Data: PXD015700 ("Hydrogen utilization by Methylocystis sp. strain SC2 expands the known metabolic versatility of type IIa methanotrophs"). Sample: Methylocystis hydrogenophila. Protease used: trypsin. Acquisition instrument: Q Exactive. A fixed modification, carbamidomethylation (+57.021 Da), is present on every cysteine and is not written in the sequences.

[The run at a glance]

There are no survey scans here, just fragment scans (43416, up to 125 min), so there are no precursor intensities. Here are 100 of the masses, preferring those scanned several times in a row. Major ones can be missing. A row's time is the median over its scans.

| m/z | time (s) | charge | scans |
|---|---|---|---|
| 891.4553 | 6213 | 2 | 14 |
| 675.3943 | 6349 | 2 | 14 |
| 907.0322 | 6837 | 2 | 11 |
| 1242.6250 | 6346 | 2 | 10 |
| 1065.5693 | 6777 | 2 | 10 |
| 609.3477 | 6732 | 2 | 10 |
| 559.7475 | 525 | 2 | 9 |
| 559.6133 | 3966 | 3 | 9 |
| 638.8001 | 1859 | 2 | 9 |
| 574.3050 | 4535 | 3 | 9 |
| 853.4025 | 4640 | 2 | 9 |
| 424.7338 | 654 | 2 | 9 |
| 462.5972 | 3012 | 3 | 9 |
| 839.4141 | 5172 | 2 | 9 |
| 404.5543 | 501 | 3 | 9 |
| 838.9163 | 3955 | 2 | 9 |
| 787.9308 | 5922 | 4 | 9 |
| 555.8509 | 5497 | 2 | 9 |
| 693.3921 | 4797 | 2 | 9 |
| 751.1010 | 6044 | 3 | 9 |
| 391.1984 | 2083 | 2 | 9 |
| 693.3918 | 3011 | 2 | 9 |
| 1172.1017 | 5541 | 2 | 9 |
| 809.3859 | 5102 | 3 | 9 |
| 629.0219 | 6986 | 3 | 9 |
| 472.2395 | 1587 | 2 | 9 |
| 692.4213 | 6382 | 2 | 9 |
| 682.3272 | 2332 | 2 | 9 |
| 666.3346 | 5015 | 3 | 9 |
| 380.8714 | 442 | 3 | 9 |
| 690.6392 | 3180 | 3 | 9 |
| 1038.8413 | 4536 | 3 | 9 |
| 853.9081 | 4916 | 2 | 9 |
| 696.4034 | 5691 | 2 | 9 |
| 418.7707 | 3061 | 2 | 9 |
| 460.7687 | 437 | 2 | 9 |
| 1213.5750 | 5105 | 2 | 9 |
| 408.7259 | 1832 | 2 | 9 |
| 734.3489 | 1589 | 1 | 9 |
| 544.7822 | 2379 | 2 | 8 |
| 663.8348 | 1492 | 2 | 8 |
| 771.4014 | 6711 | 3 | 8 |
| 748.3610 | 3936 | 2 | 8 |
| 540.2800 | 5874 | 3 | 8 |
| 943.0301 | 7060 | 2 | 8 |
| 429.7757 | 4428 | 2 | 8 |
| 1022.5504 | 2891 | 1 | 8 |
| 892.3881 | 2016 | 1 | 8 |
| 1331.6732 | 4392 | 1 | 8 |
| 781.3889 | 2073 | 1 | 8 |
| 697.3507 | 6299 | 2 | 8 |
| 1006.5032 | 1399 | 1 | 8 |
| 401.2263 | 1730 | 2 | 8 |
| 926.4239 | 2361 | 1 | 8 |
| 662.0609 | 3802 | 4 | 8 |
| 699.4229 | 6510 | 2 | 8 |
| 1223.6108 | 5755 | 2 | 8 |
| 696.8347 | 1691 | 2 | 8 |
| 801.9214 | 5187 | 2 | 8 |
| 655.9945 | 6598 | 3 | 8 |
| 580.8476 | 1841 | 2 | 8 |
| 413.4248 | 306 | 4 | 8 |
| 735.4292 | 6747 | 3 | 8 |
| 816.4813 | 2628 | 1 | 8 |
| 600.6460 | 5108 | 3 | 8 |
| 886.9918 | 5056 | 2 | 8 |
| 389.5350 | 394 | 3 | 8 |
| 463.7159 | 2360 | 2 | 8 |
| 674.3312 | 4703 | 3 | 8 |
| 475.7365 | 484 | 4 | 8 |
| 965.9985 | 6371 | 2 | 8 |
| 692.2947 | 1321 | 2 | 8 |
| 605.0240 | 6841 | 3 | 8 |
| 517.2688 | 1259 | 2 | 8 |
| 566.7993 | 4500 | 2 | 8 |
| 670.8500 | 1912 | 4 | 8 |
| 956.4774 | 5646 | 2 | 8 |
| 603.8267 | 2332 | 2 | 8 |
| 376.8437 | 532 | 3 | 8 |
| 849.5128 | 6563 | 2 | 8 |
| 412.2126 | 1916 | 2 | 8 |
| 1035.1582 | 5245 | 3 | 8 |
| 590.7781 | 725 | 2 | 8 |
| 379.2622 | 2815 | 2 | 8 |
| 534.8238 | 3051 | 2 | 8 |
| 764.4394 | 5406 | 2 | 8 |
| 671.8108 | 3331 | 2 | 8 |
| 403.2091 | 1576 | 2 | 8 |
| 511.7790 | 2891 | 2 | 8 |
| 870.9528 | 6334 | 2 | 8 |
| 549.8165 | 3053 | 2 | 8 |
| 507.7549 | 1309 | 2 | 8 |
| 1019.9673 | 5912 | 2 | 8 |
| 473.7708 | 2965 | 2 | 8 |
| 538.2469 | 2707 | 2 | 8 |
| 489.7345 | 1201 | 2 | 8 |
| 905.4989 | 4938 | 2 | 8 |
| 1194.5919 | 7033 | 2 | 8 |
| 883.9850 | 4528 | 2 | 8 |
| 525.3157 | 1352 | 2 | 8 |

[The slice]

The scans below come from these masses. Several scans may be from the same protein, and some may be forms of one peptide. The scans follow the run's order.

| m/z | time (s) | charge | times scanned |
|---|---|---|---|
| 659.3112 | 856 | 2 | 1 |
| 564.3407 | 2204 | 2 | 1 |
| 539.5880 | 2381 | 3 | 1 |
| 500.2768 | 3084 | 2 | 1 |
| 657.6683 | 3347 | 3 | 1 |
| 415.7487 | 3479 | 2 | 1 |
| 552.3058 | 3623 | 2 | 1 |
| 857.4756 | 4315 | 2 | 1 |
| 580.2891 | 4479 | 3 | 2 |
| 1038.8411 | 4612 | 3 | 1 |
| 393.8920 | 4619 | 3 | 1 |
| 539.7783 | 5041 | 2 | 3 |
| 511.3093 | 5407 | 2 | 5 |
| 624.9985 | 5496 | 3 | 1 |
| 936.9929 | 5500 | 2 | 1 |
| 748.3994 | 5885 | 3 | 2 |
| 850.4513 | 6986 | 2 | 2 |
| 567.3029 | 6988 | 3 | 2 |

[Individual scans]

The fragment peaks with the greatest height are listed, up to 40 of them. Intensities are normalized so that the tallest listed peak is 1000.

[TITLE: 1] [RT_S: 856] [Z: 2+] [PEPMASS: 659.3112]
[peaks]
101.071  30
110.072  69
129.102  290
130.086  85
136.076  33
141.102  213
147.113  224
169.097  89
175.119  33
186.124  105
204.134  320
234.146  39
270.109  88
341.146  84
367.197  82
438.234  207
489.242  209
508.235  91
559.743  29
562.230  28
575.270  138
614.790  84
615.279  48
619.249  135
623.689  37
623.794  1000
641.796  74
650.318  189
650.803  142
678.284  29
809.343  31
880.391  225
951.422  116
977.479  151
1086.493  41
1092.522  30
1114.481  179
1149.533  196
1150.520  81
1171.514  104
Assignments:
mz,ion
147.11,y1
204.13,y2
367.20,y3
438.23,y4
650.32,y6
977.48,y9
489.24,y9++
1149.53,y11
575.27,y11++
623.79,y12++
169.10,b2
341.15,b4
880.39,b9
951.42,b10
1114.48,b11
1171.51,b12
129.10,y1-H2O
130.09,y1-NH3
186.12,y2-H2O
614.79,y12-H2O++
615.28,y12-NH3++
141.10,a2
1086.49,a11
650.80,parent-NH3++
270.11,int PGD
136.08,imm. Y
Peptide call: APGDGNRPDAYGK 0.99
Source protein: TIGR02302 family protein (F7D13_10985, A0ABX6EKK7, Methylocystis rosea)

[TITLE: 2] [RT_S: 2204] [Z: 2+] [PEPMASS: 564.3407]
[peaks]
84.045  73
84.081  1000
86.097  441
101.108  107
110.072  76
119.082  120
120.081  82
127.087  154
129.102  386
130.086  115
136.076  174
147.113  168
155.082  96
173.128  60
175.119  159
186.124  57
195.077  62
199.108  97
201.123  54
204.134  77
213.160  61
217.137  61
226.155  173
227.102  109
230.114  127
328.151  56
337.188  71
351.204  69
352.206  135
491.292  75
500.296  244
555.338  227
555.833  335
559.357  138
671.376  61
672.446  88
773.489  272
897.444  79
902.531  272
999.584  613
Assignments:
mz,ion
175.12,y1
559.36,y5
672.45,y6
773.49,y7
902.53,y8
999.58,y9
500.30,y9++
226.16,b2
491.29,y9-H2O++
337.19,b3-H2O
101.11,a1
555.34,parent-H2O++
555.83,parent-NH3++
199.11,int PE-CO
213.16,int IV
227.10,int PE
328.15,int PET
84.05,imm. E-H2O
84.08,imm. K-NH3
86.10,imm. L/I
Peptide call: KPETITIVAR 0.99
Source protein: Radical SAM protein (EHO51_02815, A0A3G8M194, Methylocystis rosea)

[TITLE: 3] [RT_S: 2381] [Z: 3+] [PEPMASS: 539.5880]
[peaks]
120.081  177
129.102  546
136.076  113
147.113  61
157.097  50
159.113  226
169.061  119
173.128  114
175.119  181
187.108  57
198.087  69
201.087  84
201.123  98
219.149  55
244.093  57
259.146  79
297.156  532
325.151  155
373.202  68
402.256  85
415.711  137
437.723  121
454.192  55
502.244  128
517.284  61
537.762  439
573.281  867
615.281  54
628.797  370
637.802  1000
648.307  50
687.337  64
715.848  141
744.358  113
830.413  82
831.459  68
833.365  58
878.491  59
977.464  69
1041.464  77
Assignments:
mz,ion
175.12,y1
402.26,y3
517.28,y4
259.15,y4++
373.20,y6++
437.72,y7++
502.24,y8++
537.76,y9++
573.28,y10++
637.80,y11++
687.34,y12++
715.85,y13++
744.36,y14++
244.09,b3
615.28,y5-NH3
628.80,y11-H2O++
169.06,b2-H2O
325.15,b4-H2O
454.19,b5-H2O
129.10,int GV-CO
157.10,int GV
201.09,int EA
Peptide call: EGGVEAAEELDDARR 0.99
Source protein: TIGR02302 family protein (F7D13_10985, A0ABX6EKK7, Methylocystis rosea)

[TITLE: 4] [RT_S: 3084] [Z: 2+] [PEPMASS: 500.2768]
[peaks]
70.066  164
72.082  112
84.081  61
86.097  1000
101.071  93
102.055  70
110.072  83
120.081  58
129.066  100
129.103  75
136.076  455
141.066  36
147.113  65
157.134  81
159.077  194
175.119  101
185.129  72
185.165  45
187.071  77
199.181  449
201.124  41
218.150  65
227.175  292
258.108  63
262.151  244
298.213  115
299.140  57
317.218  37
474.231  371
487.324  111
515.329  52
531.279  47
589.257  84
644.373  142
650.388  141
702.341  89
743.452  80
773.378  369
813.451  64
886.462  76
Assignments:
mz,ion
175.12,y1
262.15,y2
474.23,y4
589.26,y5
702.34,y6
773.38,y7
886.46,y8
227.18,b2
298.21,b3
199.18,a2
157.13,int LA-CO
185.13,int LA
70.07,imm. P
86.10,imm. L/I
Peptide call: ILALDPDSR 0.99
Source protein: TIGR02302 family protein (F7D13_10985, A0ABX6EKK7, Methylocystis rosea)
Another precursor seems to contribute: DAYYGLVAK (2+), giving y1 147.11, b2 187.07, y2 218.15, y3 317.22, y5 487.32, y6 650.39, y7 813.45

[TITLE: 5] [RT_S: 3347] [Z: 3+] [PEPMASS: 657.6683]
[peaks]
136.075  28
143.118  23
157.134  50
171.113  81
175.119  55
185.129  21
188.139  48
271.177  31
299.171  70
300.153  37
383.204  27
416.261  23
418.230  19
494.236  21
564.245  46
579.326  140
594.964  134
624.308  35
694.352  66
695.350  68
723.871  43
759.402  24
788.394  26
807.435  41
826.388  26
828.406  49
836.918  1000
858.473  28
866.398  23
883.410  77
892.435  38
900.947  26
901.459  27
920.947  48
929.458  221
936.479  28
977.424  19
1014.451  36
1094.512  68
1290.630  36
Assignments:
mz,ion
175.12,y1
416.26,y3
579.33,y4
694.35,y5
807.44,y6
936.48,y7
1290.63,y10
723.87,y11++
788.39,y12++
836.92,y13++
900.95,y14++
929.46,y15++
171.11,b2
299.17,b3
828.41,y13-NH3++
892.44,y14-NH3++
920.95,y15-NH3++
143.12,a2
271.18,a3
383.20,int PER
136.08,imm. Y
Peptide call: LGQPERPQEELDYLQR 0.99
Source protein: TIGR02302 family protein (F7D13_10985, A0ABX6EKK7, Methylocystis rosea)
Another precursor seems to contribute: LGEMGMASSFQR (2+), giving b3 300.15, y5 624.31, y6 695.35, y7 826.39, y8 883.41, y9 1014.45

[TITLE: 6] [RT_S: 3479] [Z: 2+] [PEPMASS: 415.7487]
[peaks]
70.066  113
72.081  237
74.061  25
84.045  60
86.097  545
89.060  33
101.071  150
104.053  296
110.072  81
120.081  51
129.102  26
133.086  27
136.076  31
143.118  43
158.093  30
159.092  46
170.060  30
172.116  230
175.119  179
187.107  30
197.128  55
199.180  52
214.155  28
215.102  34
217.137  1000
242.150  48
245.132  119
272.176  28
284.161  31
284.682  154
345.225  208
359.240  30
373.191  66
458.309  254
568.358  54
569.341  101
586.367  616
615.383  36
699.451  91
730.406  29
Assignments:
mz,ion
175.12,y1
345.23,y3
458.31,y4
586.37,y5
699.45,y6
245.13,b2
373.19,b3
158.09,y1-NH3
569.34,y5-NH3
217.14,a2
214.16,int IQ-CO
242.15,int IQ
84.05,imm. Q-NH3
86.10,imm. L/I
101.07,imm. Q
104.05,imm. M
Peptide call: MIQIGIR 0.99
Source protein: Agmatinase (speB, A0ABX6EIS2, Methylocystis rosea)

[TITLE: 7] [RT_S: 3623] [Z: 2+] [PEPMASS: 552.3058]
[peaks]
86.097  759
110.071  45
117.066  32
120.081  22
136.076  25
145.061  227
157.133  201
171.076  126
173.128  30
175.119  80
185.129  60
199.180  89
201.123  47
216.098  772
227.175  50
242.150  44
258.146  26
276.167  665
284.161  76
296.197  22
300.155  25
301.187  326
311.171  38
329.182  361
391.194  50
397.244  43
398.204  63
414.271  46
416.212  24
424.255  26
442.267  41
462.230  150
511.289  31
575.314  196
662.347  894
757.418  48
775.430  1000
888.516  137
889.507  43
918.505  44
Assignments:
mz,ion
175.12,y1
276.17,y2
462.23,y4
575.31,y5
662.35,y6
775.43,y7
201.12,b2
329.18,b3
442.27,b4
311.17,b3-H2O
424.26,b4-H2O
511.29,b5-H2O
173.13,a2
301.19,a3
414.27,a4
242.15,int QI
300.16,int IDA
86.10,imm. L/I
Peptide call: VTQISIDATR 0.50; or VTQISIADTR 0.45
These differ by one swap of neighbours.
Source protein: Radical SAM protein (EHO51_02815, A0A3G8M194, Methylocystis rosea), if the peptide is right

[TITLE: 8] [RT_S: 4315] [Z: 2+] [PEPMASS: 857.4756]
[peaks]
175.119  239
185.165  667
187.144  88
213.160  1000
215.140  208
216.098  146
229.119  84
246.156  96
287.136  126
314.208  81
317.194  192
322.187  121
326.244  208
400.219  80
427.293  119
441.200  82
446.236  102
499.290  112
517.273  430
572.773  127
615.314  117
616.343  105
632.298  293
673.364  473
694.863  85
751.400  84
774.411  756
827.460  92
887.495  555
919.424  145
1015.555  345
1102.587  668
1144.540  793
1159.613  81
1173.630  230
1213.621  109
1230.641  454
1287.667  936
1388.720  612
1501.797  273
Assignments:
mz,ion
175.12,y1
246.16,y2
317.19,y3
446.24,y4
517.27,y5
616.34,y6
673.36,y7
774.41,y8
887.50,y9
1015.56,y10
1102.59,y11
1173.63,y12
1230.64,y13
1287.67,y14
1388.72,y15
694.86,y15++
1501.80,y16
751.40,y16++
213.16,b2
326.24,b3
427.29,b4
827.46,b9
1213.62,y13-NH3
185.17,a2
187.14,int LT-CO
215.14,int LT
216.10,int SQ
287.14,int ASQ
314.21,int VLT
400.22,int ASQL
Peptide call: IVLTGGASQLTGVAEAAR 0.99
Source protein: Cell division protein FtsA (ftsA, A0A3G8M4R8, Methylocystis rosea)

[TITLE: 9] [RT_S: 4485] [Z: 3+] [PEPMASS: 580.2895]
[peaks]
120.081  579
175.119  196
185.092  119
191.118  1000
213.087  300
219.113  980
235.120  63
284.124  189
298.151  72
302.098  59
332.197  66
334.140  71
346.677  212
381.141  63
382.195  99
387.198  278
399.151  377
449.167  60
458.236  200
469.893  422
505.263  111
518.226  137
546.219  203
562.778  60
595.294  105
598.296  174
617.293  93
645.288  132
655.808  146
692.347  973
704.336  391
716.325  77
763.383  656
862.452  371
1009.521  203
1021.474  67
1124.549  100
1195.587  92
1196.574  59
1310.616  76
Assignments:
mz,ion
175.12,y1
387.20,y3
458.24,y4
595.29,y5
298.15,y5++
692.35,y6
346.68,y6++
763.38,y7
382.20,y7++
862.45,y8
1009.52,y9
505.26,y9++
1124.55,y10
562.78,y10++
1195.59,y11
598.30,y11++
1310.62,y12
655.81,y12++
704.34,y13++
469.89,y13+++
219.11,b2
332.20,b3
191.12,a2
185.09,int PD-CO
213.09,int PD
235.12,int PH
284.12,int PDA
302.10,int DAD
334.14,int ADF
399.15,int PDAD
449.17,int DADF
546.22,int PDADF
645.29,int PDADFV
120.08,imm. F
Peptide call: AFLPDADFVAPHAPDR 0.99
Source protein: Phospholipase (F7D13_12350, A0ABX6ELH3, Methylocystis rosea)

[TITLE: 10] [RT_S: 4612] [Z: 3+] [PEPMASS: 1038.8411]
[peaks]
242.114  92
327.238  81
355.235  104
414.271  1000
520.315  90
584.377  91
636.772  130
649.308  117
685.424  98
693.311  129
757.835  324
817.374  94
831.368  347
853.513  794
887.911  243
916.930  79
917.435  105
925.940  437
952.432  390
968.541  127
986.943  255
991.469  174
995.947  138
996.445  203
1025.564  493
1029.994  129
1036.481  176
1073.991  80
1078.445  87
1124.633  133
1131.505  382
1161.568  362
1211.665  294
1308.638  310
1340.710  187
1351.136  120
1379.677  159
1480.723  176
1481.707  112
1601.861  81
Assignments: nothing assigned
Peptide call: not identified

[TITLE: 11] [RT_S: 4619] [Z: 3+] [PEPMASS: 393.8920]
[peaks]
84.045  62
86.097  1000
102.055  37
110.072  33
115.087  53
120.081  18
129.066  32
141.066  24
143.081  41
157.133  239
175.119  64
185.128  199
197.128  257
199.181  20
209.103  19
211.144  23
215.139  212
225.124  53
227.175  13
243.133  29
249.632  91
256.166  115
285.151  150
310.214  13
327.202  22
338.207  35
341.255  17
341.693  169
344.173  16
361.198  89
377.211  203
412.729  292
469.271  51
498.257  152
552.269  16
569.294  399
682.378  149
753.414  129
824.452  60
Assignments:
mz,ion
175.12,y1
361.20,y2
498.26,y3
249.63,y3++
569.29,y4
285.15,y4++
682.38,y5
341.69,y5++
753.41,y6
377.21,y6++
824.45,y7
412.73,y7++
469.27,y8++
243.13,b2
344.17,y2-NH3
552.27,y4-NH3
225.12,b2-H2O
338.21,b3-H2O
102.06,a1
215.14,a2
115.09,int AA-CO
143.08,int AA
157.13,int LA-CO
185.13,int LA
199.18,int LL-CO
209.10,int AH
227.18,int LL
256.17,int LAA
327.20,int AAIA
84.05,imm. E-H2O
86.10,imm. L/I
110.07,imm. H
Peptide call: ELLAAIAHWR 0.99
Source protein: Radical SAM protein (EHO51_02815, A0A3G8M194, Methylocystis rosea)

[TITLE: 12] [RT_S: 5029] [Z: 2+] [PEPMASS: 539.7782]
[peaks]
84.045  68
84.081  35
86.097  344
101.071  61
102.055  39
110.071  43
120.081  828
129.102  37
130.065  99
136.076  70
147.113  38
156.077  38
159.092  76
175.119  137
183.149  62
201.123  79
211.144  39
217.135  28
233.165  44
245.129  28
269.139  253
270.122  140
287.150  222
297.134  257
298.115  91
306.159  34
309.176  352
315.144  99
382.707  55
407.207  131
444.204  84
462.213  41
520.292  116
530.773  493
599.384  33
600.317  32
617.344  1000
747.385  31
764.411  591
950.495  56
Assignments:
mz,ion
175.12,y1
306.16,y2
407.21,y3
520.29,y4
617.34,y5
309.18,y5++
764.41,y6
382.71,y6++
950.50,y7
315.14,b2
462.21,b3
600.32,y5-NH3
747.39,y6-NH3
297.13,b2-H2O
298.12,b2-NH3
444.20,b3-H2O
101.07,a1
287.15,a2
530.77,parent-H2O++
183.15,int PL-CO
211.14,int PL
217.14,int FP-CO
245.13,int FP
84.05,imm. Q-NH3
86.10,imm. L/I
120.08,imm. F
159.09,imm. W
Peptide call: QWFPLTMR 0.99
Source protein: Phospholipase (F7D13_12350, A0ABX6ELH3, Methylocystis rosea)

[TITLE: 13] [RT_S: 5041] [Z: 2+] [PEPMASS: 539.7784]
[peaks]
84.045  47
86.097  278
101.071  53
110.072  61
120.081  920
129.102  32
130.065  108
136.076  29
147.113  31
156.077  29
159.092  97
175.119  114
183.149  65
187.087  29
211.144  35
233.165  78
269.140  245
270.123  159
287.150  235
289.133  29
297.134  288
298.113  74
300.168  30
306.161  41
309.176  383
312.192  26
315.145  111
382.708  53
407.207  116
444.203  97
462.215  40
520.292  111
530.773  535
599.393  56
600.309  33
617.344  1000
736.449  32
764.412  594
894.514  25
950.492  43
Same precursor as scan 12 and at about the same time. Recurring here: scan 12's y2, y3, y4, y5, y5++, y6, y6++ and y7.
Assignments:
mz,ion
175.12,y1
306.16,y2
407.21,y3
520.29,y4
617.34,y5
309.18,y5++
764.41,y6
382.71,y6++
950.49,y7
315.15,b2
462.22,b3
289.13,y2-NH3
300.17,y5-H2O++
297.13,b2-H2O
444.20,b3-H2O
101.07,a1
287.15,a2
530.77,parent-H2O++
183.15,int PL-CO
211.14,int PL
312.19,int PLT
84.05,imm. Q-NH3
86.10,imm. L/I
120.08,imm. F
159.09,imm. W
Peptide call: QWFPLTMR 0.99
Source protein: Phospholipase (F7D13_12350, A0ABX6ELH3, Methylocystis rosea)

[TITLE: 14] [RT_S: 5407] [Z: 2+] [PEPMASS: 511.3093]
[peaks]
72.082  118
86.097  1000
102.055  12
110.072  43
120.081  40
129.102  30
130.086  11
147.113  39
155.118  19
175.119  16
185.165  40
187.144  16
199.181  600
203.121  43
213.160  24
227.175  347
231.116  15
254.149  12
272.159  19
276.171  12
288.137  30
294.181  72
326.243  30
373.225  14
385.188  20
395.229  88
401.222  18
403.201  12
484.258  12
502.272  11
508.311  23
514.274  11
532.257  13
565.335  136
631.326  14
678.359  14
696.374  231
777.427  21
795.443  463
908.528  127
Assignments: nothing assigned
Peptide call: unknown

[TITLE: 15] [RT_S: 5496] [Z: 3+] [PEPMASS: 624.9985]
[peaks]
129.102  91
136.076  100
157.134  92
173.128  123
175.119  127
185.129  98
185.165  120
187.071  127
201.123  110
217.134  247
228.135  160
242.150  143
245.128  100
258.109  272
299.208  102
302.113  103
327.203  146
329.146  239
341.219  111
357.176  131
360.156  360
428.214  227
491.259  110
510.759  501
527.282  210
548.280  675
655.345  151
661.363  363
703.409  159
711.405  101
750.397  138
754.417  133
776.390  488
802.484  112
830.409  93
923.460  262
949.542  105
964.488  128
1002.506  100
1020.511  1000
Assignments:
mz,ion
175.12,y1
491.26,y4
548.28,y5
661.36,y6
776.39,y7
923.46,y8
1020.51,y9
510.76,y9++
187.07,b2
258.11,b3
329.15,b4
428.21,b5
527.28,b6
754.42,b9
1002.51,y9-H2O
217.13,int PF-CO
228.14,int VAG
242.15,int AAV
245.13,int PF
327.20,int VVAG
341.22,int AAVV
357.18,int DAAV
360.16,int PFD
Peptide call: ADAAVVVAGVPFDIGTTNR 0.99
Source protein: Agmatinase (speB, A0ABX6EIS2, Methylocystis rosea)

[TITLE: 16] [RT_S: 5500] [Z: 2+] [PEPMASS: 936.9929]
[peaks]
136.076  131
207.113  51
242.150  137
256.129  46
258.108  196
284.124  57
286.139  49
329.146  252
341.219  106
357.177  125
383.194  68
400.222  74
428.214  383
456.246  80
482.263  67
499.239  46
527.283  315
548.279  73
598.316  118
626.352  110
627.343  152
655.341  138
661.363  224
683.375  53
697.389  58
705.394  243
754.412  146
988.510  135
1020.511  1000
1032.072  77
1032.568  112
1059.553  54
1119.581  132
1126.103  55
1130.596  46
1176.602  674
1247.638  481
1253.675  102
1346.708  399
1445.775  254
The same neutral mass as scan 15, at another charge and at about the same time. Recurring here: that scan's b3, b4, b5, b6, b9, y5, y6 and y9.
Assignments:
mz,ion
548.28,y5
661.36,y6
1020.51,y9
1119.58,y10
1176.60,y11
1247.64,y12
1346.71,y13
1445.78,y14
258.11,b3
329.15,b4
428.21,b5
527.28,b6
626.35,b7
697.39,b8
754.41,b9
400.22,a5
242.15,int AAV
286.14,int DIG
341.22,int AAVV
357.18,int DAAV
Peptide call: ADAAVVVAGVPFDIGTTNR 0.99
Source protein: Agmatinase (speB, A0ABX6EIS2, Methylocystis rosea)

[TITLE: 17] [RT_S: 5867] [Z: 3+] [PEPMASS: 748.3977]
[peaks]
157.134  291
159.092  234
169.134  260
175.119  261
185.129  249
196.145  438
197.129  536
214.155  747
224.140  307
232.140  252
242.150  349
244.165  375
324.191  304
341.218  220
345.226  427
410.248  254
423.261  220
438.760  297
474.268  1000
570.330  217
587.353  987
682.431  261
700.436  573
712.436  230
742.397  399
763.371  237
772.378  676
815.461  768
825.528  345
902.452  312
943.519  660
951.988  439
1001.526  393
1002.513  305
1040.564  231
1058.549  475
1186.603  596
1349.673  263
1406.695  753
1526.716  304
Assignments: nothing assigned
Peptide call: unidentified

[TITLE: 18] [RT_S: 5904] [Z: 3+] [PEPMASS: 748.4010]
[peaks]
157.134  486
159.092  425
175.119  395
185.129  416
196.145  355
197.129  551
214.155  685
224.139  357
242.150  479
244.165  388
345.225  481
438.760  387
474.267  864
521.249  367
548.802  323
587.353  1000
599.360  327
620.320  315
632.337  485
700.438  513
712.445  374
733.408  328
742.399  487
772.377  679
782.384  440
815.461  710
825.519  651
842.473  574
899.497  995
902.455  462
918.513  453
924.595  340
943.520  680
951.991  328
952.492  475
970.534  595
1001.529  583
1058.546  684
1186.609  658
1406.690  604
Assignments: nothing assigned
Peptide call: none found

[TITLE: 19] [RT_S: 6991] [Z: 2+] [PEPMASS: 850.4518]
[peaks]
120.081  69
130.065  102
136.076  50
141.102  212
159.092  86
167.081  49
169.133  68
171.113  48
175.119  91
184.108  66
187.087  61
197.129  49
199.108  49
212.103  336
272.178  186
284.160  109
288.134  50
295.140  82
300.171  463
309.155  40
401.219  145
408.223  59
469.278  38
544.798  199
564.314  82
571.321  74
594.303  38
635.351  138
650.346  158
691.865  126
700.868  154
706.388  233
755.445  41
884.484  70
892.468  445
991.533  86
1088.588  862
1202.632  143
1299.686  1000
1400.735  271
Assignments:
mz,ion
175.12,y1
564.31,y4
635.35,y5
706.39,y6
892.47,y7
991.53,y8
1088.59,y9
544.80,y9++
1202.63,y10
1299.69,y11
650.35,y11++
1400.74,y12
700.87,y12++
300.17,b2
401.22,b3
691.87,y12-H2O++
594.30,b5-H2O
272.18,a2
169.13,int PV-CO
171.11,int TP-CO
184.11,int PN-CO
197.13,int PV
199.11,int TP
212.10,int PN
288.13,int WT
309.16,int PNP
408.22,int PNPV
120.08,imm. F
159.09,imm. W
Peptide call: IWTPNPVWAAFIER 0.99
Source protein: DSP-PTPase phosphatase fused to NAD+ Kinase domain-containing protein (F7D13_05085, A0ABX6EF94, Methylocystis rosea)

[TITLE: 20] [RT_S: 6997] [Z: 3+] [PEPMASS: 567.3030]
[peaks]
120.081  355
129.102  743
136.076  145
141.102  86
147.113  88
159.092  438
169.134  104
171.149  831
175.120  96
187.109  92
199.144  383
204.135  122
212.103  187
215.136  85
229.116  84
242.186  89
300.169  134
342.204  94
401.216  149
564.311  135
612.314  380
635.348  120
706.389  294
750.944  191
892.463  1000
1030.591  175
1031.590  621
Same neutral mass as scan 19, in a different charge state and at about the same time. Shared peaks include that scan's b2, b3, y1, y4, y5, y6 and y7.
Assignments:
mz,ion
175.12,y1
564.31,y4
635.35,y5
706.39,y6
892.46,y7
300.17,b2
401.22,b3
612.31,b5
212.10,int PN
120.08,imm. F
159.09,imm. W
Peptide call: IWTPNPVWAAFIER 0.99
Source protein: DSP-PTPase phosphatase fused to NAD+ Kinase domain-containing protein (F7D13_05085, A0ABX6EF94, Methylocystis rosea)

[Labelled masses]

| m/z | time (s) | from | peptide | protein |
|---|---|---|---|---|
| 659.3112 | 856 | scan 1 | APGDGNRPDAYGK | TIGR02302 family protein (A0ABX6EKK7) |
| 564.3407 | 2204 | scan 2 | KPETITIVAR | Radical SAM protein (A0A3G8M194) |
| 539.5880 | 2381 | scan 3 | EGGVEAAEELDDARR | TIGR02302 family protein (A0ABX6EKK7) |
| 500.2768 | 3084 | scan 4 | ILALDPDSR | TIGR02302 family protein (A0ABX6EKK7) |
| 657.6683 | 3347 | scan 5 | LGQPERPQEELDYLQR | TIGR02302 family protein (A0ABX6EKK7) |
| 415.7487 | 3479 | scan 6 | MIQIGIR | speB |
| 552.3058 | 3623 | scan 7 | VTQISIDATR (uncertain) | Radical SAM protein (A0A3G8M194), if the peptide is right |
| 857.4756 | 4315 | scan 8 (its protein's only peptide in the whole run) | IVLTGGASQLTGVAEAAR | ftsA (rests on one peptide) |
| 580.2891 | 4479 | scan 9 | AFLPDADFVAPHAPDR | Phospholipase (A0ABX6ELH3) |
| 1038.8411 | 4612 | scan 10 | not assigned | - |
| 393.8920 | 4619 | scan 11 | ELLAAIAHWR | Radical SAM protein (A0A3G8M194) |
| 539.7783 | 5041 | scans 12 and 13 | QWFPLTMR | Phospholipase (A0ABX6ELH3) |
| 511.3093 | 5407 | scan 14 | not assigned | - |
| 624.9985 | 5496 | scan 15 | ADAAVVVAGVPFDIGTTNR | speB |
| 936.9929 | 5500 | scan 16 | ADAAVVVAGVPFDIGTTNR | speB |
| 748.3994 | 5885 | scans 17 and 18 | not assigned | - |
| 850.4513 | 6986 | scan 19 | IWTPNPVWAAFIER | DSP-PTPase phosphatase fused to NAD+ Kinase domain-containing protein (A0ABX6EF94) |
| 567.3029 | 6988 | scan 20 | IWTPNPVWAAFIER | DSP-PTPase phosphatase fused to NAD+ Kinase domain-containing protein (A0ABX6EF94) |

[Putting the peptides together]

- Scans 1, 3, 4 and 5: 4 peptides of TIGR02302 family protein (F7D13_10985, A0ABX6EKK7, Methylocystis rosea). These scans cover residues 419-427, 682-696, 768-780 and 803-818 of its 822 residues.
- Scans 2 and 11: 2 peptides of Radical SAM protein (EHO51_02815, A0A3G8M194, Methylocystis rosea). These scans cover residues 233-242 and 474-483 of its 516 residues. Scan 7 may belong here too.
- Scans 6, 15 and 16: 2 peptides of Agmatinase (speB, A0ABX6EIS2, Methylocystis rosea). These scans cover residues 20-38 and 166-172 of its 306 residues.
- Scans 9, 12 and 13: 2 peptides of Phospholipase (F7D13_12350, A0ABX6ELH3, Methylocystis rosea). These scans cover residues 42-57 and 66-73 of its 227 residues.